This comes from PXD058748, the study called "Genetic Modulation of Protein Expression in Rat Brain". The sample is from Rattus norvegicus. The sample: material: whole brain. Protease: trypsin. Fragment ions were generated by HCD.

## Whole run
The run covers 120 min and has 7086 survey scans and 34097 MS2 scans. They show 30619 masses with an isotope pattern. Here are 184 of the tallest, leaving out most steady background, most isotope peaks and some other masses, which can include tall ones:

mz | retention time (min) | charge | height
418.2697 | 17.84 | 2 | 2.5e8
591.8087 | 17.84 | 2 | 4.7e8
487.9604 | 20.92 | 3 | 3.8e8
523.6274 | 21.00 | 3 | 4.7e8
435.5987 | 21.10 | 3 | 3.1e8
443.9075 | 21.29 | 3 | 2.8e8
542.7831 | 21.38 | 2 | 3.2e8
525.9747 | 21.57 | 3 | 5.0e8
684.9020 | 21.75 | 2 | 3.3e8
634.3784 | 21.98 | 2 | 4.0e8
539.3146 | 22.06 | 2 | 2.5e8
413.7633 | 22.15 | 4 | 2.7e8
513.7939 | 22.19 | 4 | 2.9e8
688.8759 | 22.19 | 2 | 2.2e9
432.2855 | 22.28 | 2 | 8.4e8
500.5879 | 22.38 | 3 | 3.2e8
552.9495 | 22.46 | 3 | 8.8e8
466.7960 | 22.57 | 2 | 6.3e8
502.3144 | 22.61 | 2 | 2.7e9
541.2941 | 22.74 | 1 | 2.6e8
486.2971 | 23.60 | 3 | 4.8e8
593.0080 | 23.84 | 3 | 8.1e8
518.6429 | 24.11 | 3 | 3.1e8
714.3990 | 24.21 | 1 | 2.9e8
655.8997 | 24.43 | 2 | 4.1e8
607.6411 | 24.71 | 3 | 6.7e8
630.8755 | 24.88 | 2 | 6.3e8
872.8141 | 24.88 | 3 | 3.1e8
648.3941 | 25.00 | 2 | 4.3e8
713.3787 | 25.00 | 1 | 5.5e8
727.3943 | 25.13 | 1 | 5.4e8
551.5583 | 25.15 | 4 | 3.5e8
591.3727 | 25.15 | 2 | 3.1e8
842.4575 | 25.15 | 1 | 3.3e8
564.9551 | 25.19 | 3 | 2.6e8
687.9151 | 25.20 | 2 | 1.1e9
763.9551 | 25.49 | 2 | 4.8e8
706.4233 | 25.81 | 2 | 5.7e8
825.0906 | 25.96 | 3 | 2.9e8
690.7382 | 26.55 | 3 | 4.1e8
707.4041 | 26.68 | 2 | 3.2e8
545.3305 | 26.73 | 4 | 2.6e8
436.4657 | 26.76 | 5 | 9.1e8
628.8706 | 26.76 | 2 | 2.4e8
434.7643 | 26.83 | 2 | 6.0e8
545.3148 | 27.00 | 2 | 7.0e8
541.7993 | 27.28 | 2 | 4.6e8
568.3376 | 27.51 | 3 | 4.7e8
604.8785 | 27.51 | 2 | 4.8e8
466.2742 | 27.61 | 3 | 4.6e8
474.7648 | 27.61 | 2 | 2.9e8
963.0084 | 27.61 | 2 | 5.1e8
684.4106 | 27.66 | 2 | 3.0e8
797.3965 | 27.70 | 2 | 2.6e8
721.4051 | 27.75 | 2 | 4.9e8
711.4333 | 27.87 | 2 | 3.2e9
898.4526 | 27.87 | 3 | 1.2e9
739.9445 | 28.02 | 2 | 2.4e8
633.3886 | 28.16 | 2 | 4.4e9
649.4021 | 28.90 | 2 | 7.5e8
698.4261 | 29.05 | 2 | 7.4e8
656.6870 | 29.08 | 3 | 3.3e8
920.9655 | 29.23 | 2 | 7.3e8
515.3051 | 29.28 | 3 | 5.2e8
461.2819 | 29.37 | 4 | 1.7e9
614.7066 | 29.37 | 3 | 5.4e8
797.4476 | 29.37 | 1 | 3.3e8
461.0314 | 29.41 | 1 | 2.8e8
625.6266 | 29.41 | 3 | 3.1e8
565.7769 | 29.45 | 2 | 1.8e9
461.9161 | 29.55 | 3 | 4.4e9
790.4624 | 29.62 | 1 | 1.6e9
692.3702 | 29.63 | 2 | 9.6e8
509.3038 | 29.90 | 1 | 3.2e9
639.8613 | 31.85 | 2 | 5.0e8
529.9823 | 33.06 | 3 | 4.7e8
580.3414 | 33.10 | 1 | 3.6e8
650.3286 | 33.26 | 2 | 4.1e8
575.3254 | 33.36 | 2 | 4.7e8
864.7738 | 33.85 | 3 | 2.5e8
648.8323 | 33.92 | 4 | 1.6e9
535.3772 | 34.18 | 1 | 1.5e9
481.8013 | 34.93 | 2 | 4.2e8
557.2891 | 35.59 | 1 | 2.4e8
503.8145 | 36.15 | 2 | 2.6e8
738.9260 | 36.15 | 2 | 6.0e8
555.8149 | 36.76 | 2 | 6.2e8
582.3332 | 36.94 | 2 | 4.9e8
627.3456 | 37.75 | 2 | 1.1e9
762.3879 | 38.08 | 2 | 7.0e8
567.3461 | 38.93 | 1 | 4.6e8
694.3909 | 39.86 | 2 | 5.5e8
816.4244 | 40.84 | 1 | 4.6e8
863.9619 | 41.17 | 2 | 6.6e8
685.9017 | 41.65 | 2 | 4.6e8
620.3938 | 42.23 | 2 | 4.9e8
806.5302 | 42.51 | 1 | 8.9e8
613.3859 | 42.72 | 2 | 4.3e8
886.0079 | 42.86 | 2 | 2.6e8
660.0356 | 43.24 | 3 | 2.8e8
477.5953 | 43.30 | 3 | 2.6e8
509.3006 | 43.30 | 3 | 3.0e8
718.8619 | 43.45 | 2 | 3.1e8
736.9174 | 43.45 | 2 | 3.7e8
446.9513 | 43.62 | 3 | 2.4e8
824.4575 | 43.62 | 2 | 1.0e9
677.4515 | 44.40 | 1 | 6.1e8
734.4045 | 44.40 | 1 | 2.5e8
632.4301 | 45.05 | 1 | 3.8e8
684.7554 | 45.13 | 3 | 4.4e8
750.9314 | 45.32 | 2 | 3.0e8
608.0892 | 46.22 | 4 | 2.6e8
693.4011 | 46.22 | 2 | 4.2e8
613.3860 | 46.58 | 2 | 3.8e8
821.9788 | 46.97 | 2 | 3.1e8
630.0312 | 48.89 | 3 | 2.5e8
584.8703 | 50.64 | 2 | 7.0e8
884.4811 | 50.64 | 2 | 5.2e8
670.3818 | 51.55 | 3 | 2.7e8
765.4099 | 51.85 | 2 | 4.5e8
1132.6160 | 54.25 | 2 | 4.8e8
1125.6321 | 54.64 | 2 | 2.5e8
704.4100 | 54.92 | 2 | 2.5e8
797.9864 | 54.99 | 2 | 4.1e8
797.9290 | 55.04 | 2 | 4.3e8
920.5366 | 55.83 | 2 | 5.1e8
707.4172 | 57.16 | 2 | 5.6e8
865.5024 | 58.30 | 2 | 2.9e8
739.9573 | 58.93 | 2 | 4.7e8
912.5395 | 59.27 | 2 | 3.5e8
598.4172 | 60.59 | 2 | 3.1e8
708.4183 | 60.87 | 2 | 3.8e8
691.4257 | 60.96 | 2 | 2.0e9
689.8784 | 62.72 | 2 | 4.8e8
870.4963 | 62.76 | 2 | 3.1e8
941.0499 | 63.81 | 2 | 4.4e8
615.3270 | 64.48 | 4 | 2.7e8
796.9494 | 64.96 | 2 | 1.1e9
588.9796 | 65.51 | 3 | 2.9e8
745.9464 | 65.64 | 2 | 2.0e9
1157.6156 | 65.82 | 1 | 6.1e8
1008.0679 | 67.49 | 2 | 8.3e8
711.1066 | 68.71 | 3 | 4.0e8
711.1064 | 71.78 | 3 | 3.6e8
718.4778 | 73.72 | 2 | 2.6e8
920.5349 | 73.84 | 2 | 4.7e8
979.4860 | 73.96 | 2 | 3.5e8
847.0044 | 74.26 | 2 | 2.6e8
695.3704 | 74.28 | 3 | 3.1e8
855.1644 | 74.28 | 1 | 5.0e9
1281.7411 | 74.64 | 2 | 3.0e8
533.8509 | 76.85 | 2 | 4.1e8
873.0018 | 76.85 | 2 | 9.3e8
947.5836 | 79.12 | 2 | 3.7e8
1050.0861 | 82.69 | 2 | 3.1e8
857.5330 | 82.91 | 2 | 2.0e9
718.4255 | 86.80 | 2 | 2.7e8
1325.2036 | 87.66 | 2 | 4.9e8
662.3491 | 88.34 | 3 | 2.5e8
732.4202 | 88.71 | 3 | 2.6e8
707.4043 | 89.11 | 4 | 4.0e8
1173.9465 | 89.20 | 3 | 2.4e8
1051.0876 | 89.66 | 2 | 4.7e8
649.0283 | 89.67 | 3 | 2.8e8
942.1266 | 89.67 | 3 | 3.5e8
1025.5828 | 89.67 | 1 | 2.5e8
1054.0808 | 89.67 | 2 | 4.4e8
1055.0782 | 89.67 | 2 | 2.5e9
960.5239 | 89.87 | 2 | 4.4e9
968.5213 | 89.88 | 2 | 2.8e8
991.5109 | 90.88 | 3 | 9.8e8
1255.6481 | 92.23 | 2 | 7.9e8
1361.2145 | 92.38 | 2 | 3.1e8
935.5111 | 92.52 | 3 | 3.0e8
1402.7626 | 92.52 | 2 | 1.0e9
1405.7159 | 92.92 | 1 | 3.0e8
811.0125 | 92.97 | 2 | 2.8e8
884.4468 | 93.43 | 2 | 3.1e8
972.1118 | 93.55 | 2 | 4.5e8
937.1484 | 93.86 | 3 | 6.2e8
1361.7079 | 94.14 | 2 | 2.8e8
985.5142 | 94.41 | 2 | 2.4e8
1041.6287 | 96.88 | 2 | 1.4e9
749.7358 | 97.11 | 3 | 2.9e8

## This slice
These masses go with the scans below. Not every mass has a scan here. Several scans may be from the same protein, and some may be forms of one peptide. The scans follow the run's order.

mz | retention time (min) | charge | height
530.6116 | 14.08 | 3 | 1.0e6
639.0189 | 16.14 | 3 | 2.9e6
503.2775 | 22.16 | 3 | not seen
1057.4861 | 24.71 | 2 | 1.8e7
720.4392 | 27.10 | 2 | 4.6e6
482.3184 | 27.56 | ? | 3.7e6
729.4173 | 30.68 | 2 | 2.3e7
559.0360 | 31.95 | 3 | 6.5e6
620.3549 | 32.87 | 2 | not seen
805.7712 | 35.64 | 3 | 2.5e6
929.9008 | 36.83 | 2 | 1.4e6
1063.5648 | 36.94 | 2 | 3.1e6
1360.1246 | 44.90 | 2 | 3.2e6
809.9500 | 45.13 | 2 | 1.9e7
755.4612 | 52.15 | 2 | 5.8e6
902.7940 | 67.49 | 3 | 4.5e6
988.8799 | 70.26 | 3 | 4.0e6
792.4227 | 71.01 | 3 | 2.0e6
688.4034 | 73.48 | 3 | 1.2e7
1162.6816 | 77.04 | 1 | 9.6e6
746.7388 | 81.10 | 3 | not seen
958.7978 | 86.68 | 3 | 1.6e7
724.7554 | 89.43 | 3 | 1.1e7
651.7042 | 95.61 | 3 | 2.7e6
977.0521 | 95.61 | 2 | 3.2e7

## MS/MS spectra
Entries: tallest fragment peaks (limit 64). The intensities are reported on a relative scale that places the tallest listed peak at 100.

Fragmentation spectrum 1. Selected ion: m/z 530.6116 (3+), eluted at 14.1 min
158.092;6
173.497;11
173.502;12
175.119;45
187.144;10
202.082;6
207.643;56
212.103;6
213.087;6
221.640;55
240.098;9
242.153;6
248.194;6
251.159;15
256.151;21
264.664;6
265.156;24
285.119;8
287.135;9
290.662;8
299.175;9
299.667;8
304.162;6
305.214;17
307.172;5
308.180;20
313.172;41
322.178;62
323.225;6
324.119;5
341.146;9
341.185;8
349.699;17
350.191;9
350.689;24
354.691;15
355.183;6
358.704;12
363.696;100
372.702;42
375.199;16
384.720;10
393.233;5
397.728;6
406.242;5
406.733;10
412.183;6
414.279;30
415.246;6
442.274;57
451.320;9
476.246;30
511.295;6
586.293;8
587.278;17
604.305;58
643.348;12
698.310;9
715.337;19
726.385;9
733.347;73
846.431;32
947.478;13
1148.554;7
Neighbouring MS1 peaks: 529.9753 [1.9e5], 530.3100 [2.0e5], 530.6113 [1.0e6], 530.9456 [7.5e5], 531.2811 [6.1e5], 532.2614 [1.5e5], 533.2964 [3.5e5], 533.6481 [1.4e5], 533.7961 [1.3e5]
Assigned peaks: y1 +R = 175.119, y2 +E = 304.162, y3 +A = 375.199, y4 +T = 476.246, y5 +Q = 604.305, y6 +E = 733.347, y7 +L = 846.431, y8 +T = 947.478, y10 +SN = 1148.554, b1 +(tmtpro)-H = 442.274, b1++ = 221.640, b2++ +S = 265.156, b3 +N = 643.348, b3++ = 322.178, b4++ +T = 372.702, y1-NH3 = 158.092, y2-NH3 = 287.135, y5-H2O = 586.293, y5-NH3 = 587.278, y6-H2O = 715.337, b2-H2O = 511.295, b2-H2O++ = 256.151, b3-H2O++ = 313.172, b4-H2O = 726.385, b4-H2O++ = 363.696, a1 = 414.279, SN internal = 202.082, tag ion = 305.214
Assignment: (tmtpro)-HSNTLEQTAER, probability 0.99

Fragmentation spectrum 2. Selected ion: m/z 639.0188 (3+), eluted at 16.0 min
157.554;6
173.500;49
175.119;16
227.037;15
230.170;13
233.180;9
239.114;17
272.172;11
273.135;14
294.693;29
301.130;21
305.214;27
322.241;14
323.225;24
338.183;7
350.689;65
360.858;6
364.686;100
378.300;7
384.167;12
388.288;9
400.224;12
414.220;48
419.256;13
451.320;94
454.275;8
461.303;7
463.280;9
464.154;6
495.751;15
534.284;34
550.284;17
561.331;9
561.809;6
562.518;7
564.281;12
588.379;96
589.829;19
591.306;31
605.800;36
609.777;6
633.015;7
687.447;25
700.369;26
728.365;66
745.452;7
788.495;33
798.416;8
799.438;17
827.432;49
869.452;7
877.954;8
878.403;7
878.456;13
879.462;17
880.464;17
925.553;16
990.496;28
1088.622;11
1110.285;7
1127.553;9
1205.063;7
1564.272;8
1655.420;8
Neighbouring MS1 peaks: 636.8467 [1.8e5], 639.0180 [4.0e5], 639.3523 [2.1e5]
Assigned peaks: y1 +K(tmtpro) = 451.320, y2 +H = 588.379, y2++ = 294.693, y3 +V = 687.447, y4 +T = 788.495, y5 +H = 925.553, y5++ = 463.280, y6 +Y = 1088.622, b1 +(tmtpro)-N = 419.256, b2 +D = 534.284, b3 +G = 591.306, b4 +H = 728.365, b4++ = 364.686, b5 +V = 827.432, b5++ = 414.220, b6 +Y = 990.496, b6++ = 495.751, b7 +H = 1127.553, b7++ = 564.281, y5-H2O++ = 454.275, b8-H2O++ = 605.800, a4 = 700.369, a5 = 799.438, precursor-H2O+++ = 633.015, HT internal = 239.114, YH-CO internal = 273.135, YH internal = 301.130, HTV internal = 338.183, tag ion = 305.214
Assignment: (tmtpro)-NDGHVYHTVHK(tmtpro), probability 0.99

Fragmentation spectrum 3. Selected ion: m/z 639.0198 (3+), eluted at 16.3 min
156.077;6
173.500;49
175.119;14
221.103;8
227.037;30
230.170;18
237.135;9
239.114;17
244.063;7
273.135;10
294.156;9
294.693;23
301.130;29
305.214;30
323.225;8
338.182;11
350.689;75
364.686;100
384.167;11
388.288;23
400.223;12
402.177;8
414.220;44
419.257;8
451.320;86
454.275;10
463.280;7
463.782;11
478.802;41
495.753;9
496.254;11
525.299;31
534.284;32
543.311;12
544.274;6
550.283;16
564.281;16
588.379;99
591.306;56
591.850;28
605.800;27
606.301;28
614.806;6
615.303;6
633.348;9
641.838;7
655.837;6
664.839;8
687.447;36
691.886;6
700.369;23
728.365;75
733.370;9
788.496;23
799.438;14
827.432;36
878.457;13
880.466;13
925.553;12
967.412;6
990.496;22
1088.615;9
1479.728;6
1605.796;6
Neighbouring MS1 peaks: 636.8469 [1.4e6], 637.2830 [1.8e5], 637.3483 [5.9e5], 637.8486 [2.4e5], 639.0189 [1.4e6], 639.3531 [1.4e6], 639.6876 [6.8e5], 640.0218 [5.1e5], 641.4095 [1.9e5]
Same precursor as scan 2 and at about the same time. The peaks in common include that scan's y1, y2, y2++, y3, y4, y5, y5++ and y6.
Assigned peaks: y1 +K(tmtpro) = 451.320, y2 +H = 588.379, y2++ = 294.693, y3 +V = 687.447, y4 +T = 788.496, y5 +H = 925.553, y5++ = 463.280, y6 +Y = 1088.615, b1 +(tmtpro)-N = 419.257, b2 +D = 534.284, b3 +G = 591.306, b4 +H = 728.365, b4++ = 364.686, b5 +V = 827.432, b5++ = 414.220, b6 +Y = 990.496, b6++ = 495.753, b7++ +H = 564.281, b8++ +T = 614.806, y5-H2O++ = 454.275, b8-H2O++ = 605.800, a4 = 700.369, a5 = 799.438, precursor-NH3+++ = 633.348, HT-H2O internal = 221.103, HV internal = 237.135, HT internal = 239.114, YH-CO internal = 273.135, GHV internal = 294.156, YH internal = 301.130, HTV internal = 338.182, YHT-H2O internal = 384.167, YHT internal = 402.177, tag ion = 305.214, b8-H2O++ M+1 = 606.301, b8++ M+1 = 615.303
Assignment: (tmtpro)-NDGHVYHTVHK(tmtpro), probability 0.99

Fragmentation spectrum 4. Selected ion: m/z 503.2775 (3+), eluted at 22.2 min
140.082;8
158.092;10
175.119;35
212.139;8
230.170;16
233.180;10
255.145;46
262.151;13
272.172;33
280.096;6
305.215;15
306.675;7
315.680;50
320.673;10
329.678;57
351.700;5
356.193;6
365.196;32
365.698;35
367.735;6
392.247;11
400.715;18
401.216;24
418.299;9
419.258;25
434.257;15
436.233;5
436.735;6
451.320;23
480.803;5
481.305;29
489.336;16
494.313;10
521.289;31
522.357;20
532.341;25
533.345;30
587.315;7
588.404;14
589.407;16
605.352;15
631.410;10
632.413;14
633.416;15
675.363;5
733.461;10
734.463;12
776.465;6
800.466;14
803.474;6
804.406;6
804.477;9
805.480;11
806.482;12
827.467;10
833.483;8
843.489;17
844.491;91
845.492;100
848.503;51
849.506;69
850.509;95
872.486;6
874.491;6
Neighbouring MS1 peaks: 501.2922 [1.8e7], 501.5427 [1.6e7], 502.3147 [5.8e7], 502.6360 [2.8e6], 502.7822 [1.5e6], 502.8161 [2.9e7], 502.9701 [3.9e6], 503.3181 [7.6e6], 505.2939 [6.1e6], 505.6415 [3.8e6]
Assigned peaks: y1 +R = 175.119, y2 +P = 272.172, y5 +PVH = 605.352, b1 +(tmtpro)-S = 392.247, b4 +PGE = 675.363, b5 +E = 804.406, y1-NH3 = 158.092, y2-NH3 = 255.145, tag ion = 305.215
Assignment: (tmtpro)-SPGEEVPVHPR, probability 0.90

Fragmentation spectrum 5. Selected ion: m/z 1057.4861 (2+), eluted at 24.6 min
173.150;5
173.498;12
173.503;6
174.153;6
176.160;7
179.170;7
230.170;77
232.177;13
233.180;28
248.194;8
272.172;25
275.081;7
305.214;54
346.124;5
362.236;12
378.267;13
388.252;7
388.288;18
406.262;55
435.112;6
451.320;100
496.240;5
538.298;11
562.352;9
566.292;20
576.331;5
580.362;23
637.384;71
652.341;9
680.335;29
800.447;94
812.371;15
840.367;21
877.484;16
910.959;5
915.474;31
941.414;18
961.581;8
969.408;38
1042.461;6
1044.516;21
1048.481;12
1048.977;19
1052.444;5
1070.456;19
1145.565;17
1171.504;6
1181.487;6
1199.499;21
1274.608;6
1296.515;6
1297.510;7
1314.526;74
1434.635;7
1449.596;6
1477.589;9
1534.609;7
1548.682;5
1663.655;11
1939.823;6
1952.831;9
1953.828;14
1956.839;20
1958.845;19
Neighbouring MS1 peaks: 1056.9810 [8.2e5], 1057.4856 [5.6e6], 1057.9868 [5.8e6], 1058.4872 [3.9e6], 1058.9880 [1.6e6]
Assigned peaks: y1 +K(tmtpro) = 451.320, y2 +E = 580.362, y3 +G = 637.384, y4 +Y = 800.447, y5 +D = 915.474, y6 +E = 1044.516, y7 +T = 1145.565, y8 +E = 1274.608, y9 +C(cam) = 1434.635, y10 +N = 1548.682, b1 +(tmtpro)-T = 406.262, b2 +C(cam) = 566.292, b3 +N = 680.335, b4 +C(cam) = 840.367, b5 +E = 969.408, b6 +T = 1070.456, b7 +E = 1199.499, b8 +D = 1314.526, b9 +Y = 1477.589, b10 +G = 1534.609, b11 +E = 1663.655, y2-H2O = 562.352, b6-H2O = 1052.444, b7-H2O = 1181.487, b8-H2O = 1296.515, b8-NH3 = 1297.510, a1 = 378.267, a2 = 538.298, a3 = 652.341, a4 = 812.371, a5 = 941.414, a6 = 1042.461, a7 = 1171.504, a9 = 1449.596, precursor-H2O++ = 1048.481, precursor-NH3++ = 1048.977, C(cam)N internal = 275.081, TED internal = 346.124, C(cam)NC(cam) internal = 435.112, tag ion = 305.214
Assignment: (tmtpro)-TC(cam)NC(cam)ETEDYGEK(tmtpro), probability 0.99

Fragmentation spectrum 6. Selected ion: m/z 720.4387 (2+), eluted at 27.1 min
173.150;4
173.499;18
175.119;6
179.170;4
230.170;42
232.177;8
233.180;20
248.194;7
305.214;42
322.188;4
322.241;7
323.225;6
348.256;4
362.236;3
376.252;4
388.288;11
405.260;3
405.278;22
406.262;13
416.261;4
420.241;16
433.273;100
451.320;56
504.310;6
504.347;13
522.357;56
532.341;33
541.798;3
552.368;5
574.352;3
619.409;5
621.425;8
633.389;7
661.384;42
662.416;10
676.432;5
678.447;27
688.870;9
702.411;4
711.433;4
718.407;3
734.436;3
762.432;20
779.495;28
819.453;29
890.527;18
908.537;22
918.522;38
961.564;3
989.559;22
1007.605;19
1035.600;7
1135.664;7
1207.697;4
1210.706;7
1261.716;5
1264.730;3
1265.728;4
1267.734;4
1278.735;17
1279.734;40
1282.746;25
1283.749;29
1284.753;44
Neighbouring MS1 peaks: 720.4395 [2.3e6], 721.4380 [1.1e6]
Assigned peaks: y1 +K(tmtpro) = 451.320, y2 +A = 522.357, y3 +V = 621.425, y4 +G = 678.447, y5 +T = 779.495, y6 +E = 908.537, y7 +V = 1007.605, y7++ = 504.310, b1 +(tmtpro)-Q = 433.273, b2 +V = 532.341, b3 +E = 661.384, b4 +T = 762.432, b5 +G = 819.453, b6 +V = 918.522, b7 +A = 989.559, y6-H2O = 890.527, a1 = 405.278, a2 = 504.347, a3 = 633.389, a4 = 734.436, a7 = 961.564, precursor-H2O++ = 711.433, tag ion = 305.214
Assignment: (tmtpro)-QVETGVAK(tmtpro), probability 0.99

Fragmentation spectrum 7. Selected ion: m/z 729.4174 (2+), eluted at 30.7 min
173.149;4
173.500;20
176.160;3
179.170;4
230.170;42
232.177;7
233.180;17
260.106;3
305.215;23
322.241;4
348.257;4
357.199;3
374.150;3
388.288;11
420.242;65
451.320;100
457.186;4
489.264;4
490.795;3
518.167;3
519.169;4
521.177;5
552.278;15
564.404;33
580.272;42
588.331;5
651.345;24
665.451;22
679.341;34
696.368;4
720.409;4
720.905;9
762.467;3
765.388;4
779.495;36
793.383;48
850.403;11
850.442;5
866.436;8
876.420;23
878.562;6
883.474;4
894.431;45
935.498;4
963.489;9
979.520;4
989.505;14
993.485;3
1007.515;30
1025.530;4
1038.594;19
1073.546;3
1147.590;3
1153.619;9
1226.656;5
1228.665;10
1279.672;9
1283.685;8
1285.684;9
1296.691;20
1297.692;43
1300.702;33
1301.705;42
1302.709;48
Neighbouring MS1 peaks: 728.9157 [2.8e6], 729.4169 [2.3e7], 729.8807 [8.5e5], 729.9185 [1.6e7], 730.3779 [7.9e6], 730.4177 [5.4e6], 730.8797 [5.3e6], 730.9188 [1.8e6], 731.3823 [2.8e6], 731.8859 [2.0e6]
Assigned peaks: y1 +K(tmtpro) = 451.320, y2 +I = 564.404, y3 +T = 665.451, y4 +N = 779.495, y5 +V = 878.562, y6 +C(cam) = 1038.594, b1 +(tmtpro)-D = 420.242, b2 +C(cam) = 580.272, b3 +V = 679.341, b4 +N = 793.383, b5 +T = 894.431, b6 +I = 1007.515, y4-NH3 = 762.467, b5-H2O = 876.420, b6-H2O = 989.505, a2 = 552.278, a3 = 651.345, a4 = 765.388, a5 = 866.436, a6 = 979.520, precursor-H2O++ = 720.409, precursor-NH3++ = 720.905, C(cam)V internal = 260.106, C(cam)VN internal = 374.150, tag ion = 305.215
Assignment: (tmtpro)-DC(cam)VNTIK(tmtpro), probability 0.99

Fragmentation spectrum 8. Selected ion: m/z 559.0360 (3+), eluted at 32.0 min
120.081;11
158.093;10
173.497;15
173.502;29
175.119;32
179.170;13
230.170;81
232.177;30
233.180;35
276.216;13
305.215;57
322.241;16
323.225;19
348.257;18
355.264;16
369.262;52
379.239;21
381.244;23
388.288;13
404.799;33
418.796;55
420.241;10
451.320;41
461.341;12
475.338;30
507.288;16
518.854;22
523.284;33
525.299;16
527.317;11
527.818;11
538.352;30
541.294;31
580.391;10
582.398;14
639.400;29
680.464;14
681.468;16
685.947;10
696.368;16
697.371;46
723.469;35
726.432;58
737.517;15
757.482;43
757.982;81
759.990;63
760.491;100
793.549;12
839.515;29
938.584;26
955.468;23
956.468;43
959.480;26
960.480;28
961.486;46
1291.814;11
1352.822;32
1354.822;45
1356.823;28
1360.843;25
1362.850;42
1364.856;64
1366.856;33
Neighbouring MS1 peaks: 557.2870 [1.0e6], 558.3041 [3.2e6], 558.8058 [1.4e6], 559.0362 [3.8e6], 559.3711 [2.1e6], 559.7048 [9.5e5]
Assigned peaks: y1 +K(tmtpro) = 451.320, y2 +S = 538.352, y3 +T = 639.400, y4 +S = 726.432, y5 +I = 839.515, y6 +V = 938.584, b1 +(tmtpro)-K(tmtpro) = 737.517, b1++ = 369.262, b2++ +V = 418.796, b3++ +I = 475.338, b4++ +S = 518.854, tag ion = 305.215
Assignment: (tmtpro)-K(tmtpro)VISTSK(tmtpro), probability 0.50; (tmtpro)-K(tmtpro)VLSTSK(tmtpro), probability 0.50
These differ only by I and L, which have the same mass.

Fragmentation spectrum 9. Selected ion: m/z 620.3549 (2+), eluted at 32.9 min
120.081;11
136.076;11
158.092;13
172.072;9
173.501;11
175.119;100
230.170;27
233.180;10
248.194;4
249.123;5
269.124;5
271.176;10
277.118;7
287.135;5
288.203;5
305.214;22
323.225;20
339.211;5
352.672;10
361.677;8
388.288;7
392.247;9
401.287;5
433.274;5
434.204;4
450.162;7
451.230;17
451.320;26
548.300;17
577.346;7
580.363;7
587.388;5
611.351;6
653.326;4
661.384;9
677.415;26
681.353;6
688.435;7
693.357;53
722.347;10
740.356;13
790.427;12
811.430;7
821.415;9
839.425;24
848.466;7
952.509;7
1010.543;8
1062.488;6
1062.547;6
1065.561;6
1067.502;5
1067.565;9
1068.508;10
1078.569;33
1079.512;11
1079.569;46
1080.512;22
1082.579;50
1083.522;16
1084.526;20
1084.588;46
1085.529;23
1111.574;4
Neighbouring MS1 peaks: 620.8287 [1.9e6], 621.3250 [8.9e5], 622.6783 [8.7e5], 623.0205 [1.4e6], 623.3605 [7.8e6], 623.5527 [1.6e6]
Assigned peaks: y1 +R = 175.119, y2 +L = 288.203, y3 +I = 401.287, y5 +SV = 587.388, y6 +T = 688.435, y7 +C(cam) = 848.466, b1 +(tmtpro)-S = 392.247, b3 +C(cam)T = 653.326, b4 +S = 740.356, b5 +V = 839.425, b6 +I = 952.509, y1-NH3 = 158.092, y2-NH3 = 271.176, b4-H2O = 722.347, b5-H2O = 821.415, a5 = 811.430, precursor-H2O++ = 611.351, tag ion = 305.214
Assignment: (tmtpro)-SC(cam)TSVILR, probability 0.99

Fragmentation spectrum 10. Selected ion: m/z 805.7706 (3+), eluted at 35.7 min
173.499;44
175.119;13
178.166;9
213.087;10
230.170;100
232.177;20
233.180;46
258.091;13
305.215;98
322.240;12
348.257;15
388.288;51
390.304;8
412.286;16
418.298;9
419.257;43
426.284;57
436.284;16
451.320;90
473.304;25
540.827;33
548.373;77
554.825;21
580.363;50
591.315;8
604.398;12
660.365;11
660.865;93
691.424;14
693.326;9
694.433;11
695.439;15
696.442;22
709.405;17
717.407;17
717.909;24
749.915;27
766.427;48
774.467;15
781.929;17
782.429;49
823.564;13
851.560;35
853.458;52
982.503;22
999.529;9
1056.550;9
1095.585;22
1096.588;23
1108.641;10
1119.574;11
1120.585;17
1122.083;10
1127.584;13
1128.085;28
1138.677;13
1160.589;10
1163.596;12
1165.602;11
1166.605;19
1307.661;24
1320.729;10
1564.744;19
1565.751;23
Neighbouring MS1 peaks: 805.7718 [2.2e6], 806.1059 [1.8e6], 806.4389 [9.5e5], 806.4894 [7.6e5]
Assigned peaks: y1 +K(tmtpro) = 451.320, y2 +E = 580.363, y3 +E = 709.405, y4 +G = 766.427, y5 +S = 853.458, y6 +E = 982.503, y7 +L = 1095.585, y9 +PD = 1307.661, y11 +PC(cam) = 1564.744, b1 +(tmtpro)-N = 419.257, b2 +K(tmtpro) = 851.560, b2++ = 426.284, b4 +PC(cam) = 1108.641, b4++ = 554.825, b6 +PD = 1320.729, b6++ = 660.865, b7++ +L = 717.407, b8++ +E = 781.929, a2 = 823.564, tag ion = 305.215, b7++ M+1 = 717.909, y7 M+1 = 1096.588, y11 M+1 = 1565.751
Assignment: (tmtpro)-NK(tmtpro)PC(cam)PDLESGEEK(tmtpro), probability 0.99

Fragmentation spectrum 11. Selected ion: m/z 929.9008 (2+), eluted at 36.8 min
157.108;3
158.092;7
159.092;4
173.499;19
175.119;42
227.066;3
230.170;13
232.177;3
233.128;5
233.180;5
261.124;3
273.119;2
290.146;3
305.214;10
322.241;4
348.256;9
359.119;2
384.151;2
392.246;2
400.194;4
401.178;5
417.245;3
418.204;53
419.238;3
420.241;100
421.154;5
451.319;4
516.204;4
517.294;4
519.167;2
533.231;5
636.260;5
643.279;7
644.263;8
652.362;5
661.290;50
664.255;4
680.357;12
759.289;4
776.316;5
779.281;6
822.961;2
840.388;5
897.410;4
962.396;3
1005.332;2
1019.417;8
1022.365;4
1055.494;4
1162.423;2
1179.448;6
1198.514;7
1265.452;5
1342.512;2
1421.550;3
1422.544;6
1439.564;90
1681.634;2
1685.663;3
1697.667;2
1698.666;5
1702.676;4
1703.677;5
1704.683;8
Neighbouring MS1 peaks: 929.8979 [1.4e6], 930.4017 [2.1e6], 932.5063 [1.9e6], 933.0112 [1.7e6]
Assigned peaks: y1 +R = 175.119, y2 +D = 290.146, y3 +Q = 418.204, y4 +D = 533.231, y5 +Q = 661.290, y6 +D = 776.316, y7 +W = 962.396, y8 +G = 1019.417, y9 +C(cam) = 1179.448, y10 +Y = 1342.512, y11 +P = 1439.564, b1 +(tmtpro)-D = 420.241, b2 +P = 517.294, b3 +Y = 680.357, b4 +C(cam) = 840.388, b5 +G = 897.410, b7 +WD = 1198.514, y1-H2O = 157.108, y1-NH3 = 158.092, y2-NH3 = 273.119, y3-H2O = 400.194, y3-NH3 = 401.178, y4-NH3 = 516.204, y5-H2O = 643.279, y5-NH3 = 644.263, y6-NH3 = 759.289, y9-NH3 = 1162.423, y11-H2O = 1421.550, y11-NH3 = 1422.544, a1 = 392.246, a3 = 652.362, PY-CO internal = 233.128, PY internal = 261.124, DQD internal = 359.119, PYC(cam) internal = 421.154, C(cam)GWD internal = 519.167, PYC(cam)GW internal = 664.255, PYC(cam)GWD internal = 779.281, imm(W) = 159.092, tag ion = 305.214
Assignment: (tmtpro)-DPYC(cam)GWDQDQDR, probability 0.99

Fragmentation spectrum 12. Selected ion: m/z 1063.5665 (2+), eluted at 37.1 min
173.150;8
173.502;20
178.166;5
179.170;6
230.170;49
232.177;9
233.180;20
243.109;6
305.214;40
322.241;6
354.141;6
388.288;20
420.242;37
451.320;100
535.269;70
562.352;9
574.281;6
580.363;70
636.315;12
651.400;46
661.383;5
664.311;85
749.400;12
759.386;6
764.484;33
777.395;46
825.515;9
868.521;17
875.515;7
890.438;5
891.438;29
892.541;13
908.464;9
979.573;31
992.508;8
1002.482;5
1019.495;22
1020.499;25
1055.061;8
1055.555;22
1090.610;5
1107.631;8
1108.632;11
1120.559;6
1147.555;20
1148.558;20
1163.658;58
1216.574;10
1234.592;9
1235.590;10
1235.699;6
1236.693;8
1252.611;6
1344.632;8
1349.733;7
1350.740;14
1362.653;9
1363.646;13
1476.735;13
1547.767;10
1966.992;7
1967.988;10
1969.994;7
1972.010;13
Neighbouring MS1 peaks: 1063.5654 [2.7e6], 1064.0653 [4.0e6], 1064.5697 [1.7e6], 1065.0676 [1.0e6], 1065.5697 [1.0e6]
Assigned peaks: y1 +K(tmtpro) = 451.320, y2 +E = 580.363, y3 +A = 651.400, y4 +L = 764.484, y5 +Q = 892.541, y6 +S = 979.573, y7 +Q = 1107.631, y8 +Q = 1235.699, y9 +N = 1349.733, b1 +(tmtpro)-D = 420.242, b2 +D = 535.269, b3 +E = 664.311, b4 +I = 777.395, b5 +N = 891.438, b6 +Q = 1019.495, b7 +Q = 1147.555, b8 +S = 1234.592, b9 +Q = 1362.653, y2-H2O = 562.352, y5-NH3 = 875.515, y7-NH3 = 1090.610, b4-H2O = 759.386, b8-H2O = 1216.574, b9-H2O = 1344.632, a3 = 636.315, a4 = 749.400, precursor-NH3++ = 1055.061, NQ internal = 243.109, tag ion = 305.214, b6 M+1 = 1020.499, y7 M+1 = 1108.632, b7 M+1 = 1148.558, b8 M+1 = 1235.590, y8 M+1 = 1236.693, b9 M+1 = 1363.646
Assignment: (tmtpro)-DDEINQQSQLAEK(tmtpro), probability 0.99

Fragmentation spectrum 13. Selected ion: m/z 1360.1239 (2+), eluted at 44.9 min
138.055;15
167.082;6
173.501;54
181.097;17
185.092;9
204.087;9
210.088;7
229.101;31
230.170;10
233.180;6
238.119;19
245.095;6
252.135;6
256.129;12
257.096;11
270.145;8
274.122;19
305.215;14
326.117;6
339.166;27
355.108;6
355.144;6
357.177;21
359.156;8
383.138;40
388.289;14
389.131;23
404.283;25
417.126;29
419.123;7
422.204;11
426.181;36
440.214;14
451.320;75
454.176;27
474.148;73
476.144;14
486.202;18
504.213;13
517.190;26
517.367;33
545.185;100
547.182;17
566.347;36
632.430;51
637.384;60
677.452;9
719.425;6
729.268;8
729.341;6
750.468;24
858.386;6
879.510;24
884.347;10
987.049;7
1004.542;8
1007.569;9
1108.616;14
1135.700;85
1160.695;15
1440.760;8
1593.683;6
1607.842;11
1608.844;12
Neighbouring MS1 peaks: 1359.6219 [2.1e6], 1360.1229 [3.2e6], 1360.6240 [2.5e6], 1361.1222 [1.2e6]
Assigned peaks: y1 +K(tmtpro) = 451.320, y2 +D = 566.347, y3 +A = 637.384, y4 +I = 750.468, y5 +E = 879.510, y6 +Q = 1007.569, y7 +T = 1108.616, y12 = 1607.842, b2-CH4SO = 257.096, b3-CH4SO = 417.126, b4-CH4SO = 474.148, b5-CH4SO = 545.185, b7-CH4SO = 729.268, tag ion = 305.215, y12 M+1 = 1608.844
Assignment: (ac)-MM(ox)C(cam)GAPSATM(ox)PATTETQEIADK(tmtpro), probability 0.45; (ac)-M(ox)MC(cam)GAPSATM(ox)PATTETQEIADK(tmtpro), probability 0.25; (ac)-M(ox)M(ox)C(cam)GAPSATMPATTETQEIADK(tmtpro), probability 0.15
These differ only in where the modification sits.

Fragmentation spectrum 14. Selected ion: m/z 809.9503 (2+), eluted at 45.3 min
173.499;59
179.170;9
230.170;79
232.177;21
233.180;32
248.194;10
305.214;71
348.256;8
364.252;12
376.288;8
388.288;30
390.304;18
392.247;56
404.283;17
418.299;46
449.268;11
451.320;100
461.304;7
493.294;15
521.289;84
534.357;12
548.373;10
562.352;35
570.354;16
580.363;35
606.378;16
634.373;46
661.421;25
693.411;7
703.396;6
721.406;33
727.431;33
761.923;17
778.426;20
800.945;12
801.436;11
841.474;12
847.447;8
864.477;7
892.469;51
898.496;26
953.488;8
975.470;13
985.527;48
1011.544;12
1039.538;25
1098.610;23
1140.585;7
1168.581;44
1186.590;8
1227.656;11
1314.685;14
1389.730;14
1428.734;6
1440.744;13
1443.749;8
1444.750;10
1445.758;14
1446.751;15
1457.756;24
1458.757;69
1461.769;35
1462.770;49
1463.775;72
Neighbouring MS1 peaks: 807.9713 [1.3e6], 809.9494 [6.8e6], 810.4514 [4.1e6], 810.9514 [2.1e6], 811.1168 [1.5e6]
Assigned peaks: y1 +K(tmtpro) = 451.320, y2 +E = 580.363, y3 +F = 727.431, y4 +N = 841.474, y5 +G = 898.496, y6 +S = 985.527, y7 +L = 1098.610, y8 +E = 1227.656, b1 +(tmtpro)-S = 392.247, b2 +E = 521.289, b3 +L = 634.373, b4 +S = 721.406, b5 +G = 778.426, b6 +N = 892.469, b7 +F = 1039.538, b8 +E = 1168.581, y2-H2O = 562.352, b4-H2O = 703.396, a1 = 364.252, a2 = 493.294, a3 = 606.378, a4 = 693.411, a6 = 864.477, a7 = 1011.544, a8 = 1140.585, precursor-H2O++ = 800.945, precursor-NH3++ = 801.436, tag ion = 305.214
Assignment: (tmtpro)-SELSGNFEK(tmtpro), probability 0.99

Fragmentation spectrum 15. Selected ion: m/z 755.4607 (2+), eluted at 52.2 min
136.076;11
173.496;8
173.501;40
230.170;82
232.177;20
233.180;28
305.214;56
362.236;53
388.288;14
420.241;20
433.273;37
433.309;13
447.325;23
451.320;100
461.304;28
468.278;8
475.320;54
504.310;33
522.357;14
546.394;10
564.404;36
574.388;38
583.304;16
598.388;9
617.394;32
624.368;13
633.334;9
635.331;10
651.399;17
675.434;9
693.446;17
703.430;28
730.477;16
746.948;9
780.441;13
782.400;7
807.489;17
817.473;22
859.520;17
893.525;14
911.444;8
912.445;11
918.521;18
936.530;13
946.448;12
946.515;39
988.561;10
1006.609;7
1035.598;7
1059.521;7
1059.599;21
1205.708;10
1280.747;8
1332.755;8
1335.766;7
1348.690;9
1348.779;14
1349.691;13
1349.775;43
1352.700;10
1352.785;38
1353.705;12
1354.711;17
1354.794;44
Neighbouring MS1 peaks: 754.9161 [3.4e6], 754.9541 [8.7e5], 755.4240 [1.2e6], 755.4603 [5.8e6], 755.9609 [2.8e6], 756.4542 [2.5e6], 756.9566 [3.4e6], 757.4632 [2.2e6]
Assigned peaks: y1 +K(tmtpro) = 451.320, y2 +L = 564.404, y3 +E = 693.446, y4 +N = 807.489, y5 +E = 936.530, y6 +V = 1035.598, b1 +(tmtpro)-G = 362.236, b2 +L = 475.320, b3 +V = 574.388, b4 +E = 703.430, b5 +N = 817.473, b6 +E = 946.515, b7 +L = 1059.599, y1-H2O = 433.309, y3-H2O = 675.434, y5-H2O = 918.521, a2 = 447.325, a3 = 546.394, precursor-NH3++ = 746.948, tag ion = 305.214
Assignment: (tmtpro)-GLVENELK(tmtpro), probability 0.99

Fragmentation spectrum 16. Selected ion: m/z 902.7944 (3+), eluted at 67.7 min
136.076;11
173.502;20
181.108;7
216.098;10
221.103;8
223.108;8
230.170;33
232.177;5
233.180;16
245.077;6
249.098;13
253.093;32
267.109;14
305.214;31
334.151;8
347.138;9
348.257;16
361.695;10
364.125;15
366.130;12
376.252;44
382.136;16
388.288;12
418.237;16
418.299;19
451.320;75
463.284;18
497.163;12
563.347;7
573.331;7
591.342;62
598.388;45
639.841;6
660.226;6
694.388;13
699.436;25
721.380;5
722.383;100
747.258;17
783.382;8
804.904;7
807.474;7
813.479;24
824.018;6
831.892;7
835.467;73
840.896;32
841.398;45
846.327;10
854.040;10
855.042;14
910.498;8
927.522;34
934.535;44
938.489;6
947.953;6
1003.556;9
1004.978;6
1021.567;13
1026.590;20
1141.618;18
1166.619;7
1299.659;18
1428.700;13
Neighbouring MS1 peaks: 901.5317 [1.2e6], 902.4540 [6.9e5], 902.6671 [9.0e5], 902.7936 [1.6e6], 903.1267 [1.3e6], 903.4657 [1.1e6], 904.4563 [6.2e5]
Assigned peaks: y1 +K(tmtpro) = 451.320, y2 +F = 598.388, y3 +T = 699.436, y4 +N = 813.479, y5 +N = 927.522, y6 +V = 1026.590, y7 +D = 1141.618, y8++ +H = 639.841, b1 +(tmtpro)-A = 376.252, b2 +S = 463.284, b3 +Q = 591.342, b4 +M = 722.383, b5 +I = 835.467, b6 +V = 934.535, b7 +S = 1021.567, b9 +YD = 1299.659, b10 +E = 1428.700, b11++ +H = 783.382, b12++ +D = 840.896, y5-NH3 = 910.498, b3-H2O = 573.331, b7-H2O = 1003.556, b8-H2O = 1166.619, b12-H2O++ = 831.892, a1 = 348.257, a3 = 563.347, a4 = 694.388, a5 = 807.474, SQ internal = 216.098, DE internal = 245.077, EH-H2O internal = 249.098, HD internal = 253.093, EH internal = 267.109, SQM internal = 347.138, DEH-H2O internal = 364.125, SYD internal = 366.130, DEH internal = 382.136, DEHD internal = 497.163, imm(Y) = 136.076, tag ion = 305.214, b12++ M+1 = 841.398
Assignment: (tmtpro)-ASQMIVSYDEHDVNNTFK(tmtpro), probability 0.99

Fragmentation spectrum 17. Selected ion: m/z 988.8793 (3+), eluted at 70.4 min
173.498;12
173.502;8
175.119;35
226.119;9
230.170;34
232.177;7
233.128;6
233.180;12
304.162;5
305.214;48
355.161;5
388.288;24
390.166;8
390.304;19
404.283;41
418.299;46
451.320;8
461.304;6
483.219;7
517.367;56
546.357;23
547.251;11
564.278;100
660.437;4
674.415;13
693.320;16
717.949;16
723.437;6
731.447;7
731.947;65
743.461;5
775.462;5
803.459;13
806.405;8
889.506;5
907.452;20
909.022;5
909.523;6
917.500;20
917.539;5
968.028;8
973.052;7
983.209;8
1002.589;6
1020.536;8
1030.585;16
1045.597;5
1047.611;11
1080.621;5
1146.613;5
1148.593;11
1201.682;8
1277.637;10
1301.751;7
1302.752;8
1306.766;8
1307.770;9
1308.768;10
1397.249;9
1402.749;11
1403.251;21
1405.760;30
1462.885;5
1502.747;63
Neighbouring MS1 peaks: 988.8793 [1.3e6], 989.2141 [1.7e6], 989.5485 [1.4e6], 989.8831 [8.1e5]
Assigned peaks: y1 +R = 175.119, y2 +E = 304.162, y4 +PY = 564.278, y5 +E = 693.320, y6 +L = 806.405, y7 +T = 907.452, y8 +L = 1020.536, y9 +Q = 1148.593, y10 +E = 1277.637, y12 +PQ = 1502.747, y13++ +K(tmtpro) = 968.028, b1 +(tmtpro)-L = 418.299, b2 +Q = 546.357, b3 +Q = 674.415, b4 +E = 803.459, b5 +N = 917.500, b6 +L = 1030.585, b7 +K(tmtpro) = 1462.885, b7++ = 731.947, b10++ +PQE = 909.022, b11++ +Q = 973.052, y4-NH3 = 547.251, b7-NH3++ = 723.437, a1 = 390.304, a4 = 775.462, a5 = 889.506, a6 = 1002.589, precursor-NH3+++ = 983.209, PQ internal = 226.119, PQE internal = 355.161, EPY internal = 390.166, PQEQ internal = 483.219, NLK(tmtpro) internal = 660.437, tag ion = 305.214, b10++ M+1 = 909.523
Assignment: (tmtpro)-LQQENLK(tmtpro)PQEQLTLEPYER, probability 0.99

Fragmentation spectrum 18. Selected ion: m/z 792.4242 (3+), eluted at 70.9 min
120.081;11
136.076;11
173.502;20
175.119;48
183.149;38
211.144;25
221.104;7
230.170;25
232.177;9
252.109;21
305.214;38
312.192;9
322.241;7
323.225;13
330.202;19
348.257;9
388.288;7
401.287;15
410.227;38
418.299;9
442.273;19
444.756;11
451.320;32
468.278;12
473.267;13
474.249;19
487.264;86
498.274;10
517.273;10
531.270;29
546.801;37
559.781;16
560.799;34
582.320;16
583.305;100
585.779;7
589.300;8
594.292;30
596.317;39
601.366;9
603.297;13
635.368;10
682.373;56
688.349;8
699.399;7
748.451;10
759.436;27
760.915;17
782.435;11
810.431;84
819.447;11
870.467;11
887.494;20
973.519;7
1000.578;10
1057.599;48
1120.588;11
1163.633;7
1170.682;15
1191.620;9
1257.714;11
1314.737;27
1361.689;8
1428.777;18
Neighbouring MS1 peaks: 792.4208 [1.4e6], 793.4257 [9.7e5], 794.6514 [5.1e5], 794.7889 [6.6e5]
Assigned peaks: y1 +R = 175.119, y3 +LL = 401.287, y5 +AE = 601.366, y7 +GT = 759.436, y8 +Q = 887.494, y9 +L = 1000.578, y10 +G = 1057.599, y11 +L = 1170.682, y12 +S = 1257.714, y13 +G = 1314.737, y14 +N = 1428.777, b1 +(tmtpro)-Y = 468.278, b2 +D = 583.305, b3 +V = 682.373, b4 +Q = 810.431, b5++ +H = 474.249, b6++ +N = 531.270, b7++ +G = 559.781, b8++ +S = 603.297, b10++ +LG = 688.349, y8-NH3 = 870.467, b8-H2O++ = 594.292, a4 = 782.435, HN internal = 252.109, imm(Y) = 136.076, tag ion = 305.214
Assignment: (tmtpro)-YDVQHNGSLGLQGTAELLR, probability 0.99

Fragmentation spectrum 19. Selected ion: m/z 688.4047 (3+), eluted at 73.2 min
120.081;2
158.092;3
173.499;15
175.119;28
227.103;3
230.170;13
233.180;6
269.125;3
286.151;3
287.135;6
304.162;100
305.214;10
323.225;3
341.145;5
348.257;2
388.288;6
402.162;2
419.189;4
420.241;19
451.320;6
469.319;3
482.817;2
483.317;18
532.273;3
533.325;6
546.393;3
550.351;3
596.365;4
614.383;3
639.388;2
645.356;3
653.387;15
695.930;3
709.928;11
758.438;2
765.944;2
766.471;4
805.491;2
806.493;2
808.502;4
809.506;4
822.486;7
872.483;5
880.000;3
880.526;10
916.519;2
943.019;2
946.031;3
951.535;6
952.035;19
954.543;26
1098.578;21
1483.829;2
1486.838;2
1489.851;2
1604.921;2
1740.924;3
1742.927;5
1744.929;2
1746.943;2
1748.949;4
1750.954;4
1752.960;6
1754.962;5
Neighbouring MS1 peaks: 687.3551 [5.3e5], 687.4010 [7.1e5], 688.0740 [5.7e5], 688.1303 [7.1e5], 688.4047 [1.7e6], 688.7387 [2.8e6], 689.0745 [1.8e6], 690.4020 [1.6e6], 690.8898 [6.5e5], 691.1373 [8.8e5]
Assigned peaks: y1 +R = 175.119, y2 +E = 304.162, y3 +D = 419.189, y4 +L = 532.273, y5 +L = 645.356, y6 +L = 758.438, y7 +N = 872.483, y9 +PE = 1098.578, y10++ +K(tmtpro) = 765.944, y11++ +L = 822.486, b1 +(tmtpro)-D = 420.241, b2 +L = 533.325, b3++ +K(tmtpro) = 483.317, b5++ +PE = 596.365, b6++ +N = 653.387, b7++ +L = 709.928, b8++ +L = 766.471, b10++ +LD = 880.526, y1-NH3 = 158.092, y2-H2O = 286.151, y2-NH3 = 287.135, y3-NH3 = 402.162, PE internal = 227.103, PEN internal = 341.145, LK(tmtpro) internal = 546.393, tag ion = 305.214
Assignment: (tmtpro)-DLK(tmtpro)PENLLLDER, probability 0.85; (tmtpro)-DIK(tmtpro)PENLLLDER, probability 0.15
These differ only by I and L, which have the same mass.

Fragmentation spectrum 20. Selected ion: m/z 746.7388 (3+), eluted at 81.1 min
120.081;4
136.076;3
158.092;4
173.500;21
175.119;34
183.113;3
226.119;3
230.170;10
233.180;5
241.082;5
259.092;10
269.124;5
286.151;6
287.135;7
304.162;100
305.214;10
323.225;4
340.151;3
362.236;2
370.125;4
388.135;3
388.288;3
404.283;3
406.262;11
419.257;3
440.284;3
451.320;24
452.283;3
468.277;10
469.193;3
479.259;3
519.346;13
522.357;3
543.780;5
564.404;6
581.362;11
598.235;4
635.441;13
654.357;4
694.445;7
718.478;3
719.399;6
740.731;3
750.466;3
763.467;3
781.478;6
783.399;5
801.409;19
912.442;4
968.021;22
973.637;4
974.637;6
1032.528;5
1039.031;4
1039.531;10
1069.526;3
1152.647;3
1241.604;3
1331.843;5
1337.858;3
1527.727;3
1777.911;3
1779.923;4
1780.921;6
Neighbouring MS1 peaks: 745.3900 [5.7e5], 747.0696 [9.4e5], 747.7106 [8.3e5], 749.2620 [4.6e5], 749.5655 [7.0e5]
Assigned peaks: y1 +R = 175.119, y2 +E = 304.162, y7 = 801.409, y8++ +R = 479.259, y9++ +E = 543.780, b1 +(tmtpro)-Y = 468.277, b2 +L = 581.362, b3 +L = 694.445, b4 +S = 781.478, b7 +LEE = 1152.647, b9++ +ER = 719.399, b14++ = 968.021, y1-NH3 = 158.092, y2-H2O = 286.151, y2-NH3 = 287.135, y7-H2O = 783.399, y9-NH3 = 1069.526, y13-NH3 = 1527.727, b4-H2O = 763.467, a1 = 440.284, precursor-H2O+++ = 740.731, EE-H2O internal = 241.082, EE internal = 259.092, EEE-H2O internal = 370.125, EEE internal = 388.135, imm(Y) = 136.076, tag ion = 305.214
Assignment: (tmtpro)-YLLSLEEERPALTDER, probability 0.99

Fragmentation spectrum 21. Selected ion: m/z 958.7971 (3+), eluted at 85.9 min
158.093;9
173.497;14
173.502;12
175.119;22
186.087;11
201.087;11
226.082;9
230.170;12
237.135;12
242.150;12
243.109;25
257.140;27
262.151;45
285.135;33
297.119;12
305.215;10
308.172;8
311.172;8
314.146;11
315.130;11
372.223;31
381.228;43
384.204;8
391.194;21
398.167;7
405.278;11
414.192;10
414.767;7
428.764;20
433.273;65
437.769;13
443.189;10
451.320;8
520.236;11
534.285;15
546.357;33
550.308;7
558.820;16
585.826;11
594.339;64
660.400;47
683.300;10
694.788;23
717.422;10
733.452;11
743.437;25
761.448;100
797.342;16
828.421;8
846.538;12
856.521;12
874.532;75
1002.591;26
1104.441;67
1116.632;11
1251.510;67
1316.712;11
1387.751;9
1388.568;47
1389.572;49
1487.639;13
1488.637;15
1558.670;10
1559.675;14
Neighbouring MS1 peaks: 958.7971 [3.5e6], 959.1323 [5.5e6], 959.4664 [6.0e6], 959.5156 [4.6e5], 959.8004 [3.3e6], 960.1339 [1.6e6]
Assigned peaks: y1 +R = 175.119, y2 +S = 262.151, y3 +E = 391.194, y4 +E = 520.236, y5 +Y = 683.300, y6 +N = 797.342, y8 +FC(cam) = 1104.441, y9 +F = 1251.510, y10 +H = 1388.568, y10++ = 694.788, y11 +V = 1487.639, y12 +A = 1558.670, b1 +(tmtpro)-Q = 433.273, b2 +L = 546.357, b3 +N = 660.400, b4 +T = 761.448, b5 +I = 874.532, b6 +Q = 1002.591, b7 +N = 1116.632, b9 +AE = 1316.712, b10 +A = 1387.751, y1-NH3 = 158.093, b4-H2O = 743.437, b5-H2O = 856.521, a1 = 405.278, a4 = 733.452, a5 = 846.538, NA internal = 186.087, AE internal = 201.087, VH internal = 237.135, IQ internal = 242.150, QN internal = 243.109, HF-CO internal = 257.140, HF internal = 285.135, NAE-H2O internal = 297.119, AVH internal = 308.172, QNA internal = 314.146, NAE internal = 315.130, VHF internal = 384.204, QNAE internal = 443.189, tag ion = 305.215, y10 M+1 = 1389.572, y11 M+1 = 1488.637, y12 M+1 = 1559.675
Assignment: (tmtpro)-QLNTIQNAEAVHFFC(cam)NYEESR, probability 0.99

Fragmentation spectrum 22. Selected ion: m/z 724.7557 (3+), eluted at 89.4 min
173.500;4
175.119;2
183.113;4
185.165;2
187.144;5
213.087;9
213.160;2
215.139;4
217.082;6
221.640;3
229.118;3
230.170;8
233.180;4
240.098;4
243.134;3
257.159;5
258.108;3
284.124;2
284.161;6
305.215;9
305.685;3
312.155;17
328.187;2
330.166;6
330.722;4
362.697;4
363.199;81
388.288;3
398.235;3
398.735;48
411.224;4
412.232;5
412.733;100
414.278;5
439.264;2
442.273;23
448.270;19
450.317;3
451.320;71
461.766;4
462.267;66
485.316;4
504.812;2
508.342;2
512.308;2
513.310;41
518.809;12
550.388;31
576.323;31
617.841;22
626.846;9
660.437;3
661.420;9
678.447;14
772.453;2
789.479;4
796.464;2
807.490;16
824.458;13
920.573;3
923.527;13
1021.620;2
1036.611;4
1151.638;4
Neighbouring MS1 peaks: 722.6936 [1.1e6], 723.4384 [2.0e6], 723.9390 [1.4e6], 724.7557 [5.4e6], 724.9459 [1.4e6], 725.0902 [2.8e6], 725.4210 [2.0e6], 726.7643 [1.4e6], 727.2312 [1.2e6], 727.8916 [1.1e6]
Assigned peaks: y1 +K(tmtpro) = 451.320, y2 +V = 550.388, y3 +Q = 678.447, y4 +E = 807.490, y5 +L = 920.573, y6 +T = 1021.620, b1 +(tmtpro)-H = 442.273, b1++ = 221.640, b2 +A = 513.310, b2++ = 257.159, b3++ +P = 305.685, b4++ +D = 363.199, b5 +V = 824.458, b5++ = 412.733, b6 +V = 923.527, b6++ = 462.267, b7 +L = 1036.611, b7++ = 518.809, b8 +D = 1151.638, b8++ = 576.323, b9++ +T = 626.846, y3-H2O = 660.437, y3-NH3 = 661.420, y4-H2O = 789.479, b9-H2O++ = 617.841, a1 = 414.278, a2 = 485.316, a5 = 796.464, VL-CO internal = 185.165, TL-CO internal = 187.144, PD internal = 213.087, VL internal = 213.160, TL internal = 215.139, DT internal = 217.082, LD internal = 229.118, EQ-H2O internal = 240.098, LE internal = 243.134, EQ internal = 258.108, APD internal = 284.124, PDV internal = 312.155, VLD internal = 328.187, LDT internal = 330.166, PDVV internal = 411.224, tag ion = 305.215
Assignment: (tmtpro)-HAPDVVLDTLEQVK(tmtpro), probability 0.99

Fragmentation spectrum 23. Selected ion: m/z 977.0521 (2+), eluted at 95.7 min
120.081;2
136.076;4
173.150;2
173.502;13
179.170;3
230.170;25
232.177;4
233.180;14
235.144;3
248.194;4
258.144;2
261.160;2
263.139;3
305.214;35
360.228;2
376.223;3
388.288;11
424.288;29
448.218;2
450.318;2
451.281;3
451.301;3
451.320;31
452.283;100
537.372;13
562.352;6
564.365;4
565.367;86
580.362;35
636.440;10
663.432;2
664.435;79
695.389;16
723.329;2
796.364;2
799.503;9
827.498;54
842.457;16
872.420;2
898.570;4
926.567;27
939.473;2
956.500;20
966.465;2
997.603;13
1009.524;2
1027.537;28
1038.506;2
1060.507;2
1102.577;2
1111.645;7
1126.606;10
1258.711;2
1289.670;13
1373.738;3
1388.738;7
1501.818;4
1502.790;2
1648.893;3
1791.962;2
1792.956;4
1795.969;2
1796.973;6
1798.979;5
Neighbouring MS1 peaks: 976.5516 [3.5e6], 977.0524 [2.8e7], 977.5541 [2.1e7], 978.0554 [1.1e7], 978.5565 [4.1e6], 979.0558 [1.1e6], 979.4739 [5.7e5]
Assigned peaks: y1 +K(tmtpro) = 451.320, y2 +E = 580.362, y3 +D = 695.389, y4 +F = 842.457, y5 +N = 956.500, y6 +A = 1027.537, y7 +V = 1126.606, y8 +Y = 1289.670, y9 +V = 1388.738, y10 +L = 1501.818, b1 +(tmtpro)-F = 452.283, b2 +L = 565.367, b3 +V = 664.435, b4 +Y = 827.498, b5 +V = 926.567, b6 +A = 997.603, b7 +N = 1111.645, b8 +F = 1258.711, b9 +D = 1373.738, b10 +E = 1502.790, y2-H2O = 562.352, y5-NH3 = 939.473, y6-H2O = 1009.524, a1 = 424.288, a2 = 537.372, a3 = 636.440, a4 = 799.503, a5 = 898.570, VY-CO internal = 235.144, VY internal = 263.139, LVY internal = 376.223, YVAN internal = 448.218, imm(F) = 120.081, imm(Y) = 136.076, tag ion = 305.214
Assignment: (tmtpro)-FLVYVANFDEK(tmtpro), probability 0.99

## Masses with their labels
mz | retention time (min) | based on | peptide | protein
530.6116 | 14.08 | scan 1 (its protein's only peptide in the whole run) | (tmtpro)-HSNTLEQTAER | Tsc22d2 (rests on one peptide)
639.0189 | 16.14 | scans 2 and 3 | (tmtpro)-NDGHVYHTVHK(tmtpro) | Slc20a2
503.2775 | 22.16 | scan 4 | (tmtpro)-SPGEEVPVHPR | Sh2b1
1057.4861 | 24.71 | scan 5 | (tmtpro)-TC(cam)NC(cam)ETEDYGEK(tmtpro) | Hnrnpu
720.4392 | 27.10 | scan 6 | (tmtpro)-QVETGVAK(tmtpro) | Bmpr2
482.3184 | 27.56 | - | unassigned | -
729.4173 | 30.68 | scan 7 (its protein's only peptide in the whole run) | (tmtpro)-DC(cam)VNTIK(tmtpro) | Slc25a46 (rests on one peptide)
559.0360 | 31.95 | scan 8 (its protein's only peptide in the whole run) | (tmtpro)-K(tmtpro)VISTSK(tmtpro) (I or L uncertain) | Rida (rests on one peptide)
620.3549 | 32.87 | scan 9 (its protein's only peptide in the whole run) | (tmtpro)-SC(cam)TSVILR | Kalrn (rests on one peptide)
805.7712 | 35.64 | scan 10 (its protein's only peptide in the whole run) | (tmtpro)-NK(tmtpro)PC(cam)PDLESGEEK(tmtpro) | Casd1 (rests on one peptide)
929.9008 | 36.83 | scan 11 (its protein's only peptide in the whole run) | (tmtpro)-DPYC(cam)GWDQDQDR | Sema7a (rests on one peptide)
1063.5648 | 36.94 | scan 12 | (tmtpro)-DDEINQQSQLAEK(tmtpro) | Kif5c
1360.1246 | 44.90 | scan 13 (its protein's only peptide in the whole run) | (ac)-MM(ox)C(cam)GAPSATM(ox)PATTETQEIADK(tmtpro) (site uncertain) | Cstb (rests on one peptide)
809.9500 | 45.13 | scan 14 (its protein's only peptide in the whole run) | (tmtpro)-SELSGNFEK(tmtpro) | Anxa11 (rests on one peptide)
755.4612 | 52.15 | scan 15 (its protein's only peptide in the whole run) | (tmtpro)-GLVENELK(tmtpro) | Lmcd1 (rests on one peptide)
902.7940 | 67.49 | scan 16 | (tmtpro)-ASQMIVSYDEHDVNNTFK(tmtpro) | Rap1gap2
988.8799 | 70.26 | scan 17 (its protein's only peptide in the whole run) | (tmtpro)-LQQENLK(tmtpro)PQEQLTLEPYER | Fbll1 (rests on one peptide)
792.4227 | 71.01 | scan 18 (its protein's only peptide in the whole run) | (tmtpro)-YDVQHNGSLGLQGTAELLR | Ppip5k1 (rests on one peptide)
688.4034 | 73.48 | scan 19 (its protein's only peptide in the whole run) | (tmtpro)-DLK(tmtpro)PENLLLDER | Brsk2 (or a close relative) (rests on one peptide)
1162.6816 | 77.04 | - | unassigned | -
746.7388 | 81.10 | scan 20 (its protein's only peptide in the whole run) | (tmtpro)-YLLSLEEERPALTDER | Patl1 (rests on one peptide)
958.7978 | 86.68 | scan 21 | (tmtpro)-QLNTIQNAEAVHFFC(cam)NYEESR | Abat
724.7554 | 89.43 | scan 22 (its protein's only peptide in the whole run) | (tmtpro)-HAPDVVLDTLEQVK(tmtpro) | Srgap1 (rests on one peptide)
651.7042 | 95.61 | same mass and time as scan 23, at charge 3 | (tmtpro)-FLVYVANFDEK(tmtpro) | Gdi2
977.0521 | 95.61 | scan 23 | (tmtpro)-FLVYVANFDEK(tmtpro) | Gdi2